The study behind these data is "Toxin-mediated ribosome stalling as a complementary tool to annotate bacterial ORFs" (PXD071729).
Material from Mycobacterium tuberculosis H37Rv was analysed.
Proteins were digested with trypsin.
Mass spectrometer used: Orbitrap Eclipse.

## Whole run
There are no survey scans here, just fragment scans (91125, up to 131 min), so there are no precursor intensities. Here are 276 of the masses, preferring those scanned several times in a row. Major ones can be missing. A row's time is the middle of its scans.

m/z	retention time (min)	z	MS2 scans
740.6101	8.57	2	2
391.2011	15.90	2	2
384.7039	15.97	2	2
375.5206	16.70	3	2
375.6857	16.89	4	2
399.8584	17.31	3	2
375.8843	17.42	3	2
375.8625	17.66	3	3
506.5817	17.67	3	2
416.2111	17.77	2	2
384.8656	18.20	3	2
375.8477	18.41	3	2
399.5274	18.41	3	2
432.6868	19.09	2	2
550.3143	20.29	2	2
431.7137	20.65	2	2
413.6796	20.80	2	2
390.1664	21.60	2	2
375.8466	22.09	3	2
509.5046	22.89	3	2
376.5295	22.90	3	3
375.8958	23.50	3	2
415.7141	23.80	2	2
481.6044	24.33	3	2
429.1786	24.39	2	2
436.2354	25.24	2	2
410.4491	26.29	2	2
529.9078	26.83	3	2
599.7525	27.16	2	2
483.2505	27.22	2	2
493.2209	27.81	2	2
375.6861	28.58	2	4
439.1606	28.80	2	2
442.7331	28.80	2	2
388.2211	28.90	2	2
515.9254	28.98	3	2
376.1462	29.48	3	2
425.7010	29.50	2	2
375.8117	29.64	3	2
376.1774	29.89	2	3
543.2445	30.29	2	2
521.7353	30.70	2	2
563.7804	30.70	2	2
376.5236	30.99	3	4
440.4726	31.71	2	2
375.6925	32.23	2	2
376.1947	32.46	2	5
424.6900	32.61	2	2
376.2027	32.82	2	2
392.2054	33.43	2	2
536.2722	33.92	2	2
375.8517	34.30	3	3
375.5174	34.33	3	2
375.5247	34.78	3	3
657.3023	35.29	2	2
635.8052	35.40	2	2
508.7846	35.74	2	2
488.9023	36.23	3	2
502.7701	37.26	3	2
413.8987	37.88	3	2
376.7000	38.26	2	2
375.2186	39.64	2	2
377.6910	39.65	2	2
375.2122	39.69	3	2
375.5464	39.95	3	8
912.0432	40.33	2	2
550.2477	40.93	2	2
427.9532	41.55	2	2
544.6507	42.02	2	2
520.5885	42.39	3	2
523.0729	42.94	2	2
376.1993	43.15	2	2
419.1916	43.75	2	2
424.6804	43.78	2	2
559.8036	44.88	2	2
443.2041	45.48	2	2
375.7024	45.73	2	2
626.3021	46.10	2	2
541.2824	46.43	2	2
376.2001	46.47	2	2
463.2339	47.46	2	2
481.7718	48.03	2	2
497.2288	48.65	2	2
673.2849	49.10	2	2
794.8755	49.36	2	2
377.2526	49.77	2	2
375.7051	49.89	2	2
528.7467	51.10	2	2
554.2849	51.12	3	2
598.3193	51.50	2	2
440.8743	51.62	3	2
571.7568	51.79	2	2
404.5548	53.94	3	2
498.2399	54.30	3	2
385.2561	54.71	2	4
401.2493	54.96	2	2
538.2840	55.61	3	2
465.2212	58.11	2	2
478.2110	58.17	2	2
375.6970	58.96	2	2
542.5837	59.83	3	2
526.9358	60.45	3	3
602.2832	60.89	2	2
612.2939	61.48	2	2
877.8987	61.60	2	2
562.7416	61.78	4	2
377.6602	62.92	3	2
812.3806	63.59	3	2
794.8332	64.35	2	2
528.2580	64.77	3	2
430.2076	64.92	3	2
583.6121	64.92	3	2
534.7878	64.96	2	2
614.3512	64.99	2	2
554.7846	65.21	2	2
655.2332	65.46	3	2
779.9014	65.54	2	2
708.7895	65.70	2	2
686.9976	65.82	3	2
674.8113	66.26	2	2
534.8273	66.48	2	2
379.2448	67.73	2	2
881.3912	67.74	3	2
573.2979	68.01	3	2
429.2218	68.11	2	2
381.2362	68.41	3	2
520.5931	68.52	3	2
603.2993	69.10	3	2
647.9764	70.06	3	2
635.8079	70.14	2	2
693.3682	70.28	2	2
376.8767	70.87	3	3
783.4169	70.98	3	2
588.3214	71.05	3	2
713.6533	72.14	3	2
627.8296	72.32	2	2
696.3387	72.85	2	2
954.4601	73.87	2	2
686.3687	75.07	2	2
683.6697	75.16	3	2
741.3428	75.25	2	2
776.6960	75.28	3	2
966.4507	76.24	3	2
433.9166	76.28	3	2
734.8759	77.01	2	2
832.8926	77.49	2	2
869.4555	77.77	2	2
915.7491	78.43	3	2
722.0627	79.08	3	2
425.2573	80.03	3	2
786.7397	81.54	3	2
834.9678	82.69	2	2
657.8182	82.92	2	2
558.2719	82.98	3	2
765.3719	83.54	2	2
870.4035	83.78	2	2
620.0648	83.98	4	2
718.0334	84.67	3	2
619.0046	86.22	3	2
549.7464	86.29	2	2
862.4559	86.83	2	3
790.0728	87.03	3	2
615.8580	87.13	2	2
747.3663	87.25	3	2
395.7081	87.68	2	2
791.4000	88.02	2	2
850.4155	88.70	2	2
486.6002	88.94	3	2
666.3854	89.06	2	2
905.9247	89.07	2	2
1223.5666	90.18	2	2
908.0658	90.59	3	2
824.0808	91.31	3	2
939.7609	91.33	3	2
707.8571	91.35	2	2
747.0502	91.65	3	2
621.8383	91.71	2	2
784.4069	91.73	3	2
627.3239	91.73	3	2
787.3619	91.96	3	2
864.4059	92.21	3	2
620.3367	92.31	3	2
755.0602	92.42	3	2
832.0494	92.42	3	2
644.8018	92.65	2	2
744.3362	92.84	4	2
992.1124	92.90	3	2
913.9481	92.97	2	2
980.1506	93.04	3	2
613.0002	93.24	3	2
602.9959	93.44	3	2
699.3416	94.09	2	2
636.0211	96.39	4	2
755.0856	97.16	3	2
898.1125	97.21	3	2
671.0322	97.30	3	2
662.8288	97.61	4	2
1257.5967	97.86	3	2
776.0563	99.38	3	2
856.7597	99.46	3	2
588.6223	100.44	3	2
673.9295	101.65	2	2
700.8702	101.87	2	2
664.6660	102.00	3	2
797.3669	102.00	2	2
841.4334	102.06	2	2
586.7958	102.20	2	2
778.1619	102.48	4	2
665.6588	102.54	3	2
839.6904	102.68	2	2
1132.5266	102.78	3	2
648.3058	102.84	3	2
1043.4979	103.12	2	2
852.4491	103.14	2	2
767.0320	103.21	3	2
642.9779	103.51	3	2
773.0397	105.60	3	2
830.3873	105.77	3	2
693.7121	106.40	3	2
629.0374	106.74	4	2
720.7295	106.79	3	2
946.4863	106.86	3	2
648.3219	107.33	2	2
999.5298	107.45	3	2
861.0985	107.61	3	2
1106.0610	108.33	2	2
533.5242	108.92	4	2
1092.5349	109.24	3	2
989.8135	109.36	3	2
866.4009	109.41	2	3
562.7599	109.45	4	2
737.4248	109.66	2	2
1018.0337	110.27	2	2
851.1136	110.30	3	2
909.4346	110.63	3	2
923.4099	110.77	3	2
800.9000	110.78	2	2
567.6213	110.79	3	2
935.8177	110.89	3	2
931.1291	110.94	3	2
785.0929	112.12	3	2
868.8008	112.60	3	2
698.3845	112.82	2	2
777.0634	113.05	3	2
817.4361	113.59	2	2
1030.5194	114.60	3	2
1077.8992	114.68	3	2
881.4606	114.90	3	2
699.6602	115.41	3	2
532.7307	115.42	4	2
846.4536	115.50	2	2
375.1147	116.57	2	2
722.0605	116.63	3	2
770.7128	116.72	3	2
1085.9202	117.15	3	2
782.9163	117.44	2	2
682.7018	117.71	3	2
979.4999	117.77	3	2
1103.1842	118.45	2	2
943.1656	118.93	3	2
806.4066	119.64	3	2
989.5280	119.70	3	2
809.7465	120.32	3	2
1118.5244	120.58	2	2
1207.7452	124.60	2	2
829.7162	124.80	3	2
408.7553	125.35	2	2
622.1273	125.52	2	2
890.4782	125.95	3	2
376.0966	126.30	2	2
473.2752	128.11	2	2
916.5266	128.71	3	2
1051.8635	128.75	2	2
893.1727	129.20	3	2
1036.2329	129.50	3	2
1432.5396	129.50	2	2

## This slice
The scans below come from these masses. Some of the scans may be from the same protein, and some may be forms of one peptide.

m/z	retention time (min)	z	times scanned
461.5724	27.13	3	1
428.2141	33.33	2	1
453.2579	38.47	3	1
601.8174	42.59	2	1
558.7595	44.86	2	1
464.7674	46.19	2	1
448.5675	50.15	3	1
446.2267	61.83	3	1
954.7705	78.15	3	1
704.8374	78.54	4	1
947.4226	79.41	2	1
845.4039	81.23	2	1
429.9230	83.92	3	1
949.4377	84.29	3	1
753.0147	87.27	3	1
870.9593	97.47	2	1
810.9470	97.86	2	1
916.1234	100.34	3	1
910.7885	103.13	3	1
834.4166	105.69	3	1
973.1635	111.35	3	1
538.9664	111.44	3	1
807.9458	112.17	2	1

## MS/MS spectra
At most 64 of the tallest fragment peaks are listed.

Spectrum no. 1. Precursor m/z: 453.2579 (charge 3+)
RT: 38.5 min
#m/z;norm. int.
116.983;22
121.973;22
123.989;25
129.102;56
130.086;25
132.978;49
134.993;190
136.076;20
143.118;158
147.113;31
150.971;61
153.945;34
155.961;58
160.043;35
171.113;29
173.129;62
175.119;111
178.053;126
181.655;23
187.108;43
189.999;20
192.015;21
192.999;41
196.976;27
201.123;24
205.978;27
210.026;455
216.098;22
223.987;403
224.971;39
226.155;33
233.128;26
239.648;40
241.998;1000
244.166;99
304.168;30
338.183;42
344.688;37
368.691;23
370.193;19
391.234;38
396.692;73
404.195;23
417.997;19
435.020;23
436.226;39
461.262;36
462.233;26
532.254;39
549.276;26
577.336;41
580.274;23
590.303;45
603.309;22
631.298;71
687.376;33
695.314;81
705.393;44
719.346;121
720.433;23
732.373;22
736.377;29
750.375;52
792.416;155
Annotation: no ion series assigned
Candidate: none found

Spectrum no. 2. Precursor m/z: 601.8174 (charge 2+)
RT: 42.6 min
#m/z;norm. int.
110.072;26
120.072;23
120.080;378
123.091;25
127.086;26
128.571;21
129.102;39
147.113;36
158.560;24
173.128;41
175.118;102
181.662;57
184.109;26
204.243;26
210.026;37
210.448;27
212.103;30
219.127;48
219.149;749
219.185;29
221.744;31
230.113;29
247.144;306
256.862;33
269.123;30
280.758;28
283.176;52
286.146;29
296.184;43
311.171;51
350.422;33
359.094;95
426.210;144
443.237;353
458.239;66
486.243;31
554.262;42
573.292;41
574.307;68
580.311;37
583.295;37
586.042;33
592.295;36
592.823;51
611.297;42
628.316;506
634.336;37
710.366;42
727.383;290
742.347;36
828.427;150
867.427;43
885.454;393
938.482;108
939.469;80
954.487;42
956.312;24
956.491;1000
Annotation: y1 at 175.118 | y4 at 443.237 | y6 at 628.316 | y7 at 727.383 | y8 at 828.427 | y9 at 885.454 | y10 at 956.491 | b2 at 247.144 | y4-17 at 426.210 | y5-17 at 554.262 | y10-18 at 938.482 | y10-17 at 939.469 | b5-18 at 458.239 | a2 at 219.149 | int(AGT-18) at 212.103 | int(AGT) at 230.113 | int(PGN) at 269.123 | imm. F at 120.080
Candidate: FVAGTVGQPGNR 99%

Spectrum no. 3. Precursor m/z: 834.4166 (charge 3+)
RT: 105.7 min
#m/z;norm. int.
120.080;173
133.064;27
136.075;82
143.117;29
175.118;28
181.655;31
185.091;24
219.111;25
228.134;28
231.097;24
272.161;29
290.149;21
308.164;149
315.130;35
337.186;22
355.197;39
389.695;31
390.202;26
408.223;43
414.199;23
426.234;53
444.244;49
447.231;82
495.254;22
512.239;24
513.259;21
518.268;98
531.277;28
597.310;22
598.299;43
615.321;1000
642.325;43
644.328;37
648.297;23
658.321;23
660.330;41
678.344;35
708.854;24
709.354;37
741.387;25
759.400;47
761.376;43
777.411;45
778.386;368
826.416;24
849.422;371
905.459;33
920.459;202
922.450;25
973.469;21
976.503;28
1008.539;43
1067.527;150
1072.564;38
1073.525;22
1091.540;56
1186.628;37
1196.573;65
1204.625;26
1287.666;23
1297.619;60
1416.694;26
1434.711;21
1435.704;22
Annotation: y1 at 175.118 | y4 at 390.202 | y5 at 447.231 | y6 at 518.268 | y7 at 615.321 | y7(2+) at 308.164 | y8 at 778.386 | y8(2+) at 389.695 | y9 at 849.422 | y10 at 920.459 | y11 at 1067.527 | y12 at 1196.573 | y13 at 1297.619 | b3 at 272.161 | b5 at 444.244 | b6 at 531.277 | b7 at 678.344 | b8 at 777.411 | b9 at 905.459 | b10 at 976.503 | b11 at 1091.540 | b12 at 1204.625 | b14 at 1434.711 | y7-18 at 597.310 | y7-17 at 598.299 | b4-18 at 355.197 | b5-18 at 426.234 | b6-18 at 513.259 | b7-18 at 660.330 | b8-18 at 759.400 | b11-18 at 1073.525 | b12-18 at 1186.628 | b13-18 at 1287.666 | b14-18 at 1416.694 | a2 at 143.117 | int(FA) at 219.111 | int(VQ) at 228.134 | int(TE) at 231.097 | int(FAA) at 290.149 | int(QAD) at 315.130 | int(VQAD) at 414.199 | imm. F at 120.080 | imm. Y at 136.075 | b14 iso1 at 1435.704
Candidate: GLTTASFVQADITEFAAYPAGSAGR 99%

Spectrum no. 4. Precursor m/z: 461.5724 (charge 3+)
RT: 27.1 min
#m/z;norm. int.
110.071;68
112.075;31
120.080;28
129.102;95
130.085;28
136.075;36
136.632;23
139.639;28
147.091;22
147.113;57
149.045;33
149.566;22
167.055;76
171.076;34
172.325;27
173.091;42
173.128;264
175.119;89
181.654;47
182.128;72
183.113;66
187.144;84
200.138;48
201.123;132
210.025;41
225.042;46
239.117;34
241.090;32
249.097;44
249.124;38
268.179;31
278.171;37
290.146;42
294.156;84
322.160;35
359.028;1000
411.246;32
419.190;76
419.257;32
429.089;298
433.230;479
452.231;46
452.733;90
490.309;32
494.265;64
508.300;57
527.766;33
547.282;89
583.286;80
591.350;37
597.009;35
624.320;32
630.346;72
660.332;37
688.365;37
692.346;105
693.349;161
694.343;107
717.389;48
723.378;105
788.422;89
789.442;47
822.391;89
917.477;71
Annotation: y1 at 175.119 | y2 at 290.146 | y3 at 419.190 | y4 at 547.282 | y6 at 717.389 | y7 at 788.422 | y8 at 917.477 | y9(2+) at 527.766 | b2 at 201.123 | y10-17(2+) at 583.286 | b2-18 at 183.113 | a2 at 173.128 | imm. H at 110.071
Candidate: SIQHEAGIKEDR 99%

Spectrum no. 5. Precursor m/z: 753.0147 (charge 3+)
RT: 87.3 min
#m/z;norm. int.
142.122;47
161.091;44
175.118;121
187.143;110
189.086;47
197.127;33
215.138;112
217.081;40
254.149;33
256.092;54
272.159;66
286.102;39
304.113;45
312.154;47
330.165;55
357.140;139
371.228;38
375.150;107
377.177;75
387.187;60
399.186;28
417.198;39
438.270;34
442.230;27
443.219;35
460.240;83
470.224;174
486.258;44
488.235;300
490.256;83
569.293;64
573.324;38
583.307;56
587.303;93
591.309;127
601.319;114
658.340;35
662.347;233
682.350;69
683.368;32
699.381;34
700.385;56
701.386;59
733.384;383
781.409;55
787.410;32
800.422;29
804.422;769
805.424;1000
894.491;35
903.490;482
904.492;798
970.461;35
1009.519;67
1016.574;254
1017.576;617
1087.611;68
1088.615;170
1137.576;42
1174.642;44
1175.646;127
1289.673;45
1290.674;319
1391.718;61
Annotation: no ion series assigned
Candidate: unknown
Seems to contain ions of: ITDSALVAAATLSDR, 2+, precursor 752.40. Ions: y1 at 175.118 | b2 at 215.138 | b3 at 330.165 | y3 at 377.177 | b4 at 417.198 | b5 at 488.235 | y5 at 591.309 | b6 at 601.319 | y6 at 662.347 | b7 at 700.385 | y7 at 733.384 | y8 at 804.422 | y9 at 903.490 | y10 at 1016.574 | y11 at 1087.611 | y12 at 1174.642 | y13 at 1289.673

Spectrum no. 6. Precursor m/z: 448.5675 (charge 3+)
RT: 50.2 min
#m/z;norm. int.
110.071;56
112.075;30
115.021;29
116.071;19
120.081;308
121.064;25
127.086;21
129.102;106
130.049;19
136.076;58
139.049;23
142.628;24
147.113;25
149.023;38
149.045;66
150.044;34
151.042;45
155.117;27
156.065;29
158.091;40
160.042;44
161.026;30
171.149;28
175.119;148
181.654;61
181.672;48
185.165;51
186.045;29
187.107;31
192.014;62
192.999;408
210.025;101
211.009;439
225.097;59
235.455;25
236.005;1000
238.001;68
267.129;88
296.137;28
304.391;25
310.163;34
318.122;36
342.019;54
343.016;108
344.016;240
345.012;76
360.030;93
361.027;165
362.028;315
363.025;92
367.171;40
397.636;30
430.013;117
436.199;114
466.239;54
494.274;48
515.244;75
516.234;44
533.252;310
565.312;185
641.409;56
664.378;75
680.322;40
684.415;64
Annotation: y1 at 175.119 | y3 at 436.199 | y4 at 533.252 | y4(2+) at 267.129 | y5 at 680.322 | b5 at 494.274 | b6 at 565.312 | b7 at 664.378 | y1-17 at 158.091 | y2-17 at 318.122 | y4-18 at 515.244 | a2 at 171.149 | int(SHA) at 296.137 | int(SHAA) at 367.171 | imm. H at 110.071 | imm. F at 120.081
Candidate: VVSHAAVFPTC(cam)R 99%

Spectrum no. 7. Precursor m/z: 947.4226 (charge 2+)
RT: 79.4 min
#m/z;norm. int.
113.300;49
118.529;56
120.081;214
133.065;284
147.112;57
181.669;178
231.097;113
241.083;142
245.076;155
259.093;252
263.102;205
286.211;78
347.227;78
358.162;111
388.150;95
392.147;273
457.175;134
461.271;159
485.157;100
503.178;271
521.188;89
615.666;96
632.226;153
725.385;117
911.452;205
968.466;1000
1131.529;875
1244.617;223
Annotation: y1 at 147.112 | y3 at 347.227 | y4 at 461.271 | y6 at 725.385 | y8 at 911.452 | y9 at 968.466 | y10 at 1131.529 | y11 at 1244.617 | b2 at 259.093 | b4 at 521.188 | b2-18 at 241.083 | b3-18 at 388.150 | b4-18 at 503.178 | b5-18 at 632.226 | a2 at 231.097 | int(DE) at 245.076 | int(FD) at 263.102 | int(DEL) at 358.162 | int(EFD) at 392.147 | imm. F at 120.081
Candidate: EEFDELYGGETYNTVK 99%

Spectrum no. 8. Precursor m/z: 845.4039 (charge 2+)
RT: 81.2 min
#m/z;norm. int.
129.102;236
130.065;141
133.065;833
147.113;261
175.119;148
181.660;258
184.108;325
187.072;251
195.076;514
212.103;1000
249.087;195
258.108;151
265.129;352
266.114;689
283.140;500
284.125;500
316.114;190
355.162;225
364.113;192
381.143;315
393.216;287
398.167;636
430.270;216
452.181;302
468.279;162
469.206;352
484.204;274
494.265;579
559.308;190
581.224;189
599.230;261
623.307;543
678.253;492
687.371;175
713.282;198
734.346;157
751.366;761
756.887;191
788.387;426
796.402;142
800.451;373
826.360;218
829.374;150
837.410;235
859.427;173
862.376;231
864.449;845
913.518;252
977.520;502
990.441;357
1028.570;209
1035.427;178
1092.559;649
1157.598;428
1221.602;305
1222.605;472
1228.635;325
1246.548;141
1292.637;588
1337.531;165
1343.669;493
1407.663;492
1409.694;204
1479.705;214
Annotation: y1 at 147.113 | y3 at 393.216 | y4 at 494.265 | y5 at 623.307 | y6 at 751.366 | y7 at 864.449 | y9 at 1092.559 | y10 at 1221.602 | y11 at 1292.637 | y12 at 1407.663 | y14(2+) at 788.387 | b2 at 212.103 | b3 at 283.140 | b4 at 398.167 | b5 at 469.206 | b7 at 713.282 | b8 at 826.360 | y1-18 at 129.102 | y5-64 at 559.308 | y6-64 at 687.371 | y6-17 at 734.346 | y7-64 at 800.451 | y9-64 at 1028.570 | y10-64 at 1157.598 | y11-64 at 1228.635 | y12-64 at 1343.669 | b2-17 at 195.076 | b3-18 at 265.129 | b3-17 at 266.114 | b4-17 at 381.143 | b5-17 at 452.181 | b6-17 at 581.224 | b14-64 at 1479.705 | a2 at 184.108 | int(AD) at 187.072 | int(QE) at 258.108 | int(PAD) at 284.125 | int(DAE) at 316.114 | int(PADA) at 355.162 | int(PADAE) at 484.204 | int(PADAED) at 599.230
Candidate: NPADAEDLLQETM(ox)VK 99%

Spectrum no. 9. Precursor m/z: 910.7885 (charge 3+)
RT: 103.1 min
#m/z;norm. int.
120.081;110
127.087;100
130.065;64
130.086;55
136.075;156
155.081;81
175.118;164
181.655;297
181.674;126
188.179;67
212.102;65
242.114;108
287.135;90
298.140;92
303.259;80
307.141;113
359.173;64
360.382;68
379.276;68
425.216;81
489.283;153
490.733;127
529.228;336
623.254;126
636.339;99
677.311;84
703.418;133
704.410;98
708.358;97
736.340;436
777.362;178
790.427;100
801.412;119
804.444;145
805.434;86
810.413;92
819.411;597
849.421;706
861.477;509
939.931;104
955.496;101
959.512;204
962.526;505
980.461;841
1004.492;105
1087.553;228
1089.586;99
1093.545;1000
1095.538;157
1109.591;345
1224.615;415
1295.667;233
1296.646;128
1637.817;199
Annotation: y1 at 175.118 | y4 at 489.283 | y6 at 703.418 | y7 at 804.444 | y8 at 861.477 | y9 at 962.526 | y10 at 1109.591 | y11 at 1224.615 | y12 at 1295.667 | y16 at 1637.817 | y16(2+) at 819.411 | b7 at 623.254 | b8 at 736.340 | b9 at 849.421 | b9(2+) at 425.216 | b10 at 980.461 | b10(2+) at 490.733 | b11 at 1093.545 | y16-18(2+) at 810.413 | int(PG-28) at 127.087 | int(PG) at 155.081 | int(PGS) at 242.114 | int(PGSTAD) at 529.228 | imm. F at 120.081
Candidate: AHGQDGGLLMIPGSTADFTGTTLNSLR 99%

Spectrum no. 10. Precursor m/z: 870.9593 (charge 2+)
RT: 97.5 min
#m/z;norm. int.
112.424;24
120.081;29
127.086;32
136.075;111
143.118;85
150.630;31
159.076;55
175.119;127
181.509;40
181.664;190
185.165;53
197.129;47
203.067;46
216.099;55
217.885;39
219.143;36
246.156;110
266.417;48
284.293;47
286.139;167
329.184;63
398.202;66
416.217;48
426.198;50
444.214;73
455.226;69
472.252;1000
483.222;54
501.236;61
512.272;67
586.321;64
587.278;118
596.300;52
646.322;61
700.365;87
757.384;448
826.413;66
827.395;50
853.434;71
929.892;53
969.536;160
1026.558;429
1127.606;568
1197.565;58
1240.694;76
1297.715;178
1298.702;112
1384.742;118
Annotation: y1 at 175.119 | y2 at 246.156 | y4 at 472.252 | y5 at 587.278 | y6 at 700.365 | y7 at 757.384 | y9 at 969.536 | y10 at 1026.558 | y11 at 1127.606 | y12 at 1240.694 | y13 at 1297.715 | y14 at 1384.742 | b3 at 286.139 | b5 at 444.214 | b6 at 501.236 | y4-17 at 455.226 | b5-18 at 426.198 | b6-18 at 483.222 | b7-18 at 596.300 | b10-18 at 853.434 | a2 at 143.118 | a5 at 416.217 | int(AS) at 159.076 | int(ASG) at 216.099 | int(ASGL) at 329.184
Candidate: GLDASGLTGVIGIDPEAR 99%

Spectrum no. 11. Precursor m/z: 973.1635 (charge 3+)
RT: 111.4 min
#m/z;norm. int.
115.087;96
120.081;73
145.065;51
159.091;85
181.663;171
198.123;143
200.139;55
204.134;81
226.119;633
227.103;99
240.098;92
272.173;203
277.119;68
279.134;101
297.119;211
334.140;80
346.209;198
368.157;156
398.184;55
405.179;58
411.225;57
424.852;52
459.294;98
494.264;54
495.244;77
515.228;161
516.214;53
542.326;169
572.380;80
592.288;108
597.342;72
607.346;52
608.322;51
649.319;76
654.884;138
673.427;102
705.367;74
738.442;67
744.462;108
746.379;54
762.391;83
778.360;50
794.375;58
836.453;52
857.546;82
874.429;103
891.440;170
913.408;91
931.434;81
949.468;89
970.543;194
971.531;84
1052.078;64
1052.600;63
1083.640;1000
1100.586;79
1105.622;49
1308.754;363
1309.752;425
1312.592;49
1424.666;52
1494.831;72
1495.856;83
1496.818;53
Annotation: y2 at 204.134 | y4 at 346.209 | y5 at 459.294 | y6 at 572.380 | y7 at 673.427 | y8 at 744.462 | y9 at 857.546 | y11 at 1083.640 | y11(2+) at 542.326 | y13 at 1308.754 | y13(2+) at 654.884 | y15 at 1494.831 | b9 at 913.408 | b2-18 at 240.098 | b3-18 at 297.119 | b4-18 at 368.157 | b5-18 at 515.228 | b5-17 at 516.214 | int(PQ-28) at 198.123 | int(PQ) at 226.119 | int(EP) at 227.103 | int(FE) at 277.119 | int(FEG) at 334.140 | int(PWN) at 398.184 | int(GAFE) at 405.179 | int(PELA) at 411.225 | int(PPPWN) at 592.288 | int(PPWNI) at 608.322 | imm. F at 120.081 | imm. W at 159.091 | y13 iso1 at 1309.752
Candidate: EQGAFEGPPPWNIGEPQPELATLIAAGK 90%

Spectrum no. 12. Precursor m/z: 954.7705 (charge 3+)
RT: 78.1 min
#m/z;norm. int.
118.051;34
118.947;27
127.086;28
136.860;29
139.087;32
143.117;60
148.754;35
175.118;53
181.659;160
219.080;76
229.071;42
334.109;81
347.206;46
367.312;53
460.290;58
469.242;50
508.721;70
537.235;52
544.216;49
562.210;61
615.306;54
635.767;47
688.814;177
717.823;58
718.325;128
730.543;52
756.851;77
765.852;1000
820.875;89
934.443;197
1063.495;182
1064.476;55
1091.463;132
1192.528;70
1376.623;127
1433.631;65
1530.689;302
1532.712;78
Annotation: y1 at 175.118 | y3 at 347.206 | y4 at 460.290 | y8 at 934.443 | y9 at 1063.495 | y10 at 1192.528 | y12 at 1376.623 | y12(2+) at 688.814 | y13 at 1433.631 | y14 at 1530.689 | y14(2+) at 765.852 | b2 at 219.080 | b3 at 334.109 | b5 at 562.210 | b12 at 1091.463 | y14-18(2+) at 756.851 | y15-18(2+) at 820.875 | y21-17(2+) at 1064.476 | b5-18 at 544.216
Candidate: M(ox)ADIDGVTGSAGLQPGPSEETDEELTAR 90%

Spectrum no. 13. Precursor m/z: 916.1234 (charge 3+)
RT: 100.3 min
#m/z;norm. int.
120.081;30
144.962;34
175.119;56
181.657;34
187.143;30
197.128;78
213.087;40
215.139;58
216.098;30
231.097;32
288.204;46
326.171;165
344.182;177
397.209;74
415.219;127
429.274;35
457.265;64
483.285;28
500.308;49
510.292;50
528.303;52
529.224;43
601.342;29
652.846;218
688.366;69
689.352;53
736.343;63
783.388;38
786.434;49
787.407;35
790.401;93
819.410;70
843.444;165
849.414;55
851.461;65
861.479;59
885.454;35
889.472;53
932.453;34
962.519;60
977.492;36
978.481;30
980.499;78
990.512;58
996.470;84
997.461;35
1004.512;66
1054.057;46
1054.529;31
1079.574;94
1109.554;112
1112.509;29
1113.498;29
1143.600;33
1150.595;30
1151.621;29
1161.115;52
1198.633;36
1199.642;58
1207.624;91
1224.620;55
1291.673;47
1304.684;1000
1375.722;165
Relative to scan 9, this peptide measures about 16.00 Da heavier. Recurring here: scan 9's b8, b9, y1, y8, y9, y11 and y16(2+). Moved by the same mass: scan 9's b10 to 996.470, b11 to 1109.554.
Annotation: y1 at 175.119 | y2 at 288.204 | y8 at 861.479 | y9 at 962.519 | y11 at 1224.620 | y16(2+) at 819.410 | b8 at 736.343 | b9 at 849.414 | b10 at 996.470 | b11 at 1109.554 | y7-18 at 786.434 | y20-17(2+) at 1054.057 | b10-64 at 932.453 | imm. F at 120.081
Candidate: AHGQDGGLLM(ox)IPGSTADFTGTTLNSLR 90%
Likely also present: LTEIAPGAVETEFSLVR, 2+, precursor 916.49. Ions: b2 at 215.139 | b3 at 344.182 | b4 at 457.265 | b5 at 528.303 | y7 at 851.461 | y8 at 980.499 | y9 at 1079.574 | y11 at 1207.624 | y12 at 1304.684 | y13 at 1375.722

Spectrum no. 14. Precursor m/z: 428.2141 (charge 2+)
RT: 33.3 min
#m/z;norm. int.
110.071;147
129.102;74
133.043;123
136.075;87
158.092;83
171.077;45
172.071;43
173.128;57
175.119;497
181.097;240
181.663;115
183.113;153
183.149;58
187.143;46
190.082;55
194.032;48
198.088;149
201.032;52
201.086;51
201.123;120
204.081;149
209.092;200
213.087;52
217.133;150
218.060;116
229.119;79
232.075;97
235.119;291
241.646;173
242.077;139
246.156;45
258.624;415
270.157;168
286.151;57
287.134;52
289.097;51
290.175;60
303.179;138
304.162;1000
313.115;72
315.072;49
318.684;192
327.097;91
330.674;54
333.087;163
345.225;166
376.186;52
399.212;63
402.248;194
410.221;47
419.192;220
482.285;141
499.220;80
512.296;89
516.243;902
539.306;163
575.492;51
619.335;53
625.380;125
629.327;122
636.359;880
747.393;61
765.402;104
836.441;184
Annotation: y1 at 175.119 | y2 at 304.162 | y3 at 419.192 | y4 at 516.243 | y4(2+) at 258.624 | y5 at 629.327 | y1-17 at 158.092 | y2-18 at 286.151 | y2-17 at 287.134 | y4-17 at 499.220 | b2-18 at 209.092
Candidate: EPIPDER 99%

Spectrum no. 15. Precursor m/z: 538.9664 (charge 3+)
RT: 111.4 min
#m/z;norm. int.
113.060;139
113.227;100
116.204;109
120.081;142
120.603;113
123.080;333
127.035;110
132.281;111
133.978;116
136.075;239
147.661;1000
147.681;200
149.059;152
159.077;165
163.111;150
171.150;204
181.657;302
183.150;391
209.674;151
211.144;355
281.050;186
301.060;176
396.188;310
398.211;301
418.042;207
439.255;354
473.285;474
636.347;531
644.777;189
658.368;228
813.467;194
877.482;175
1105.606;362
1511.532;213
Annotation: y5 at 473.285 | y6 at 636.347 | y8 at 877.482 | y8(2+) at 439.255 | y10 at 1105.606 | y12(2+) at 658.368 | a2 at 159.077 | imm. Y at 136.075
Candidate: DAIPLLDQLYGGALR 90%

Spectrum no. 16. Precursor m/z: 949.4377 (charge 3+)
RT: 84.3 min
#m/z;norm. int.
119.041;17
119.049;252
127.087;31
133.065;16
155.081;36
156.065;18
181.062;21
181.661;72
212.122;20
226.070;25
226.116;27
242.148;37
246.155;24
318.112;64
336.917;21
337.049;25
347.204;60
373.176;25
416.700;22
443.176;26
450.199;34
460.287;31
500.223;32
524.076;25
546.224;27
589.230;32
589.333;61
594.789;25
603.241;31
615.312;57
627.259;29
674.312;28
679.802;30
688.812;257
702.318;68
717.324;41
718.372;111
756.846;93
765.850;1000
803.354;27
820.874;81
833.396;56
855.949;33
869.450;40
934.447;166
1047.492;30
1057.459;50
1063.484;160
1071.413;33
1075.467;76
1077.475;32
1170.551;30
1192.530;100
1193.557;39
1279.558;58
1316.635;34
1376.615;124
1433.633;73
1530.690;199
Against scan 12, the neutral mass is about 16.00 Da lighter. Recurring here: scan 12's y8, y9, y10, y12, y12(2+), y13, y14 and y14(2+). Shifted by that mass: that scan's b3 to 318.112, b5 to 546.224, b12 to 1075.467.
Annotation: y2 at 246.155 | y3 at 347.204 | y4 at 460.287 | y5 at 589.333 | y6 at 718.372 | y7 at 833.396 | y8 at 934.447 | y9 at 1063.484 | y10 at 1192.530 | y11 at 1279.558 | y12 at 1376.615 | y12(2+) at 688.812 | y13 at 1433.633 | y13(2+) at 717.324 | y14 at 1530.690 | y14(2+) at 765.850 | b3 at 318.112 | b5 at 546.224 | b6 at 603.241 | b7 at 702.318 | b8 at 803.354 | b12 at 1075.467 | b14 at 1316.635 | y12-18(2+) at 679.802 | y14-18(2+) at 756.846 | y15-18(2+) at 820.874 | b12-18 at 1057.459 | b13-18 at 1170.551 | a7 at 674.312 | int(PG-28) at 127.087 | int(PG) at 155.081 | int(QP) at 226.116 | int(LQ) at 242.148 | int(PSEE) at 443.176
Candidate: MADIDGVTGSAGLQPGPSEETDEELTAR 99%

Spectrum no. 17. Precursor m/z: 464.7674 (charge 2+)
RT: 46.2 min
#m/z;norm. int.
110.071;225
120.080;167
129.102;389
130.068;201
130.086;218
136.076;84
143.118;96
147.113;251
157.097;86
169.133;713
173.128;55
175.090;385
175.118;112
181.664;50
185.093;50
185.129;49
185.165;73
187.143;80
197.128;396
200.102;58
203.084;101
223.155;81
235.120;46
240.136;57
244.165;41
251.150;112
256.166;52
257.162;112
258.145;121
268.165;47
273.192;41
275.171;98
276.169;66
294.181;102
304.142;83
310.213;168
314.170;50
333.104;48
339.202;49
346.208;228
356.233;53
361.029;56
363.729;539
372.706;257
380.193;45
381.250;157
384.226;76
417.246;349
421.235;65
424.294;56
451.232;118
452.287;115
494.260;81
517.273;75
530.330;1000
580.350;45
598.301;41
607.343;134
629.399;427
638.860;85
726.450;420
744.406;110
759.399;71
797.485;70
Annotation: y1 at 147.113 | y2 at 275.171 | y3 at 346.208 | y4 at 417.246 | y5 at 530.330 | y6 at 629.399 | y7 at 726.450 | y7(2+) at 363.729 | y8 at 797.485 | b2 at 203.084 | y1-18 at 129.102 | y1-17 at 130.086 | y2-18 at 257.162 | y2-17 at 258.145 | a2 at 175.090 | int(PV-28) at 169.133 | int(LA) at 185.129 | int(PV) at 197.128 | int(AQ) at 200.102 | int(LAA) at 256.166 | int(APV) at 268.165 | int(PVL) at 310.213 | int(APVL) at 381.250 | int(LAAQ) at 384.226 | int(PVLAA) at 452.287 | int(PVLAAQ) at 580.350
Candidate: MAPVLAAQK 99%

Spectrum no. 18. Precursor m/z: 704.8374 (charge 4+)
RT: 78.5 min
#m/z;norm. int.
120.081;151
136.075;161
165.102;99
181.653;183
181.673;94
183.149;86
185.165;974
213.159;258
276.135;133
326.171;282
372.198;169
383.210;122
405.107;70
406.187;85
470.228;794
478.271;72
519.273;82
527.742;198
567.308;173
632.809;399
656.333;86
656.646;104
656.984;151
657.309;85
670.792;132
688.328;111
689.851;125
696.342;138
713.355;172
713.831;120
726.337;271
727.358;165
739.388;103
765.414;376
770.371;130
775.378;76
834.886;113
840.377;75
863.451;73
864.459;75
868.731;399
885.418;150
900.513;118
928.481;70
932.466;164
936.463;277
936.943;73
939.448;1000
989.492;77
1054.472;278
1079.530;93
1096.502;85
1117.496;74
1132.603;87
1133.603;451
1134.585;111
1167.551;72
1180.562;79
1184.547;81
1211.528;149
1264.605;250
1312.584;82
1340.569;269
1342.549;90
Annotation: y3 at 406.187 | y4 at 519.273 | y5 at 656.333 | y6 at 713.355 | y8 at 939.448 | y8(2+) at 470.228 | y9 at 1054.472 | y9(2+) at 527.742 | y10 at 1167.551 | y11 at 1264.605 | y11(2+) at 632.809 | y23(3+) at 868.731 | b2 at 213.159 | y12-18(2+) at 688.328 | a2 at 185.165 | int(PLD) at 326.171 | int(SAGR) at 372.198 | int(C(cam)DE) at 405.107
Candidate: VISAGRPPC(cam)PLC(cam)DEPLDPEGHIC(cam)AR 90%

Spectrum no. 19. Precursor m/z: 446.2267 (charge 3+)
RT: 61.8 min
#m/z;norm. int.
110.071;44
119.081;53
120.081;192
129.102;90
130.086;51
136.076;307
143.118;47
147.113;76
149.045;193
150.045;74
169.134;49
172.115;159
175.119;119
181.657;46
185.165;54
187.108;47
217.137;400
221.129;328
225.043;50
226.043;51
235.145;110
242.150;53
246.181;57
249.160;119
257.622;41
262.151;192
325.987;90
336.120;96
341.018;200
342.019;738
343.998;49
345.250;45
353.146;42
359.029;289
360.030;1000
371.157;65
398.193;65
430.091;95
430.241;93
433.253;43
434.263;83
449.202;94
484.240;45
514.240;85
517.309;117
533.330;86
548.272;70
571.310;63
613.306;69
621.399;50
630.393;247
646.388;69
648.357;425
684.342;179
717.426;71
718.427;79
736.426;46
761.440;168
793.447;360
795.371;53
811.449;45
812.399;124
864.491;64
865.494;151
Annotation: y1 at 175.119 | y2 at 262.151 | y4 at 514.240 | y4(2+) at 257.622 | y5 at 613.306 | y6 at 684.342 | y7 at 812.399 | y7-17 at 795.371 | y7-17(2+) at 398.193 | a2 at 221.129 | imm. H at 110.071 | imm. F at 120.081 | imm. Y at 136.076
Candidate: TFYLQAVHDSR 99%
Likely also present: VGDYLVVK, 2+, precursor 446.76. Ions: y1 at 147.113 | y2 at 246.181 | y3 at 345.250 | b5 at 548.272 | y5 at 621.399 | y6 at 736.426 | y7 at 793.447

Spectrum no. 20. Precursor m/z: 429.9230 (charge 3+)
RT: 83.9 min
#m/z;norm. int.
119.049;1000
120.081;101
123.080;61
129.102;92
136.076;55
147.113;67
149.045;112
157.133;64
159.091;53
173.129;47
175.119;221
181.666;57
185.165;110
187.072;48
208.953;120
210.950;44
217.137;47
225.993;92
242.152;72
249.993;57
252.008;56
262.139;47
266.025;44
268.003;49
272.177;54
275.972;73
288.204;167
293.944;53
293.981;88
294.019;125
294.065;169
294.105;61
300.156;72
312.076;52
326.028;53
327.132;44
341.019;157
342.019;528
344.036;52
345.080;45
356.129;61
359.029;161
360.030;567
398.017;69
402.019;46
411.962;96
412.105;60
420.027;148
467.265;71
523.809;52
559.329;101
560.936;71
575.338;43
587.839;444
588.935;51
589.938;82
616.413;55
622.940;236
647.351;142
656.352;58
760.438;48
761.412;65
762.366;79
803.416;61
Annotation: y1 at 175.119 | y7(2+) at 467.265 | y8(2+) at 523.809 | y9(2+) at 559.329 | y10(2+) at 587.839 | b3 at 242.152 | y5-17 at 656.352 | y6-17 at 803.416 | imm. F at 120.081
Candidate: IGALLFEVNRR 99%

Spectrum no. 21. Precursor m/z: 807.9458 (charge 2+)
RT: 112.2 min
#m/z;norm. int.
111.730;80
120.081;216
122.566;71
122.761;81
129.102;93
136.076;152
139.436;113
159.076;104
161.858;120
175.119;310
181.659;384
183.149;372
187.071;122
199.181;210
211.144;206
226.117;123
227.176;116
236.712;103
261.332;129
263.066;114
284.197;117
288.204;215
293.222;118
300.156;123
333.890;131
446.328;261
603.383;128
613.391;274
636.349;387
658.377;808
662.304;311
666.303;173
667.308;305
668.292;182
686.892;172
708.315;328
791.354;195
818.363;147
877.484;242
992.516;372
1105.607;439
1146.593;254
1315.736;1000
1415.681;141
Same neutral mass as scan 15, at another charge. Shared peaks include that scan's y6, y8, y10 and y12(2+).
Annotation: y1 at 175.119 | y2 at 288.204 | y6 at 636.349 | y8 at 877.484 | y9 at 992.516 | y10 at 1105.607 | y12 at 1315.736 | y12(2+) at 658.377 | b2 at 187.071 | b3 at 300.156 | a2 at 159.076 | int(IP-28) at 183.149 | int(LL-28) at 199.181 | int(IP) at 211.144 | int(LL) at 227.176 | imm. Y at 136.076
Candidate: DAIPLLDQLYGGALR 99%

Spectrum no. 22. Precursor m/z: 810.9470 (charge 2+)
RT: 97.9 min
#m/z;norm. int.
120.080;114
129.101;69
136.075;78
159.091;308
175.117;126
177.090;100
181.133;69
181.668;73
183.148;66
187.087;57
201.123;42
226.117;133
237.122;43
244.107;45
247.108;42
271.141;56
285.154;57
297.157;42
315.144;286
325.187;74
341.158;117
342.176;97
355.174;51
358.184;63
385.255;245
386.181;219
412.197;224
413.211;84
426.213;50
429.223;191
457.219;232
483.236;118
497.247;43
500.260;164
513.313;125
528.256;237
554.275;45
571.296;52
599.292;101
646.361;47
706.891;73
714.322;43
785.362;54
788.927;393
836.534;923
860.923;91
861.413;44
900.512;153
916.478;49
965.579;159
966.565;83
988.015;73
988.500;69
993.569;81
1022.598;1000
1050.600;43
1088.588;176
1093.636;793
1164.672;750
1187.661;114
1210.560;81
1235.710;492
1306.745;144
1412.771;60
Annotation: y1 at 175.117 | y3 at 385.255 | y4 at 513.313 | y7 at 836.534 | y8 at 965.579 | y9 at 1022.598 | y10 at 1093.636 | y11 at 1164.672 | y12 at 1235.710 | y13 at 1306.745 | b3 at 315.144 | b4 at 386.181 | b5 at 457.219 | b6 at 528.256 | b7 at 599.292 | b9 at 785.362 | a5 at 429.223 | a6 at 500.260 | a7 at 571.296 | int(QP) at 226.117 | int(GW) at 244.107 | int(AAAG) at 271.141 | int(AAAA) at 285.154 | imm. W at 159.091
Candidate: AGWAAAAGEPLLQPLR 99%

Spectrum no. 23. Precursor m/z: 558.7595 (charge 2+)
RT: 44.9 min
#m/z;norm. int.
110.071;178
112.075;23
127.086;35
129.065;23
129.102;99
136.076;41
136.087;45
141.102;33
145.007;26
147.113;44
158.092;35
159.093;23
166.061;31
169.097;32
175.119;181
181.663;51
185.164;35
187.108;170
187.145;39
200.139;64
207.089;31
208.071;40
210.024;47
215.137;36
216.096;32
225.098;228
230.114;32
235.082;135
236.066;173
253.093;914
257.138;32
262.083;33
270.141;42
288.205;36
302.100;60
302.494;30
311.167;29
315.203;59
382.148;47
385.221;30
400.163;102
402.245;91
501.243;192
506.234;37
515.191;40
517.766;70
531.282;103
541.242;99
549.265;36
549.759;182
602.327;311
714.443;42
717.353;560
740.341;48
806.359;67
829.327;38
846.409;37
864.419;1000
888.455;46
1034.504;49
Annotation: y1 at 175.119 | y2 at 288.205 | y3 at 402.245 | y4 at 531.282 | y5 at 602.327 | y6 at 717.353 | y7 at 864.419 | y8(2+) at 501.243 | b2 at 253.093 | b3 at 400.163 | b4 at 515.191 | y1-17 at 158.092 | y3-17 at 385.221 | y4-18(2+) at 257.138 | y7-18 at 846.409 | b2-18 at 235.082 | b3-18 at 382.148 | a2 at 225.098 | precursor-18(2+) at 549.759 | imm. H at 110.071
Candidate: DHFDAENLR 99%

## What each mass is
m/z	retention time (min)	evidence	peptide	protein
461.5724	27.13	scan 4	SIQHEAGIKEDR	Delta(24)-sterol reductase (O69686)
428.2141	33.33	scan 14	EPIPDER	Rv3818
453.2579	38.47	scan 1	unlabelled	-
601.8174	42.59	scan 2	FVAGTVGQPGNR	Conserved protein (O06241)
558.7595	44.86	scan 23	DHFDAENLR	Rv3818
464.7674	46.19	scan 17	MAPVLAAQK	Rv3818
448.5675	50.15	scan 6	VVSHAAVFPTC(cam)R	Rv1524
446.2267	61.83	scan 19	TFYLQAVHDSR	Conserved protein (O06241)
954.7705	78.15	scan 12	M(ox)ADIDGVTGSAGLQPGPSEETDEELTAR	sigH
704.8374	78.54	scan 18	VISAGRPPC(cam)PLC(cam)DEPLDPEGHIC(cam)AR	Conserved protein (O06241)
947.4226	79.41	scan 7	EEFDELYGGETYNTVK	Delta(24)-sterol reductase (O69686)
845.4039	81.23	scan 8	NPADAEDLLQETM(ox)VK	sigH
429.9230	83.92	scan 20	IGALLFEVNRR	Conserved protein (O06241)
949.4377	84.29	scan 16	MADIDGVTGSAGLQPGPSEETDEELTAR	sigH
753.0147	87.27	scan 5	unlabelled	-
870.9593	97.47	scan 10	GLDASGLTGVIGIDPEAR	Delta(24)-sterol reductase (O69686)
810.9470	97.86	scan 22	AGWAAAAGEPLLQPLR	Rv3818
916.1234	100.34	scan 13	AHGQDGGLLM(ox)IPGSTADFTGTTLNSLR	Rv3818
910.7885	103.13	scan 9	AHGQDGGLLMIPGSTADFTGTTLNSLR	Rv3818
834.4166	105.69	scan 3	GLTTASFVQADITEFAAYPAGSAGR	2-heptyl-1-hydroxyquinolin-4(1H)-one methyltransferase (O69667)
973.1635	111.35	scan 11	EQGAFEGPPPWNIGEPQPELATLIAAGK	2-heptyl-1-hydroxyquinolin-4(1H)-one methyltransferase (O69667)
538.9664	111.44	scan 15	DAIPLLDQLYGGALR	sigH
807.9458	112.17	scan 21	DAIPLLDQLYGGALR	sigH

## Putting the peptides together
- Scans 2, 18, 19 and 20: 4 peptides of Conserved protein (Rv2134c, O06241). These scans cover residues 14-36, 54-64 and 153-177 of its 195 residues.
- Scans 3 and 11: 2 peptides of 2-heptyl-1-hydroxyquinolin-4(1H)-one methyltransferase (Rv3699, O69667). These scans cover residues 14-41 and 88-112 of its 233 residues.
- Scans 4, 7 and 10: 3 peptides of Delta(24)-sterol reductase (Rv3719, O69686). These scans cover residues 63-80, 259-270 and 435-450 of its 470 residues.
- Scans 8, 12, 15, 16 and 21: 3 peptides of ECF RNA polymerase sigma factor SigH (sigH, P9WGH9). These scans cover residues 1-28, 32-46 and 50-64 of its 216 residues.
- Scans 9, 13, 14, 17, 22 and 23: 5 peptides of Putative Rieske 2Fe-2S iron-sulfur protein Rv3818 (Rv3818, P9WH21). These scans cover residues 62-70, 260-286, 313-337 and 378-384 of its 516 residues.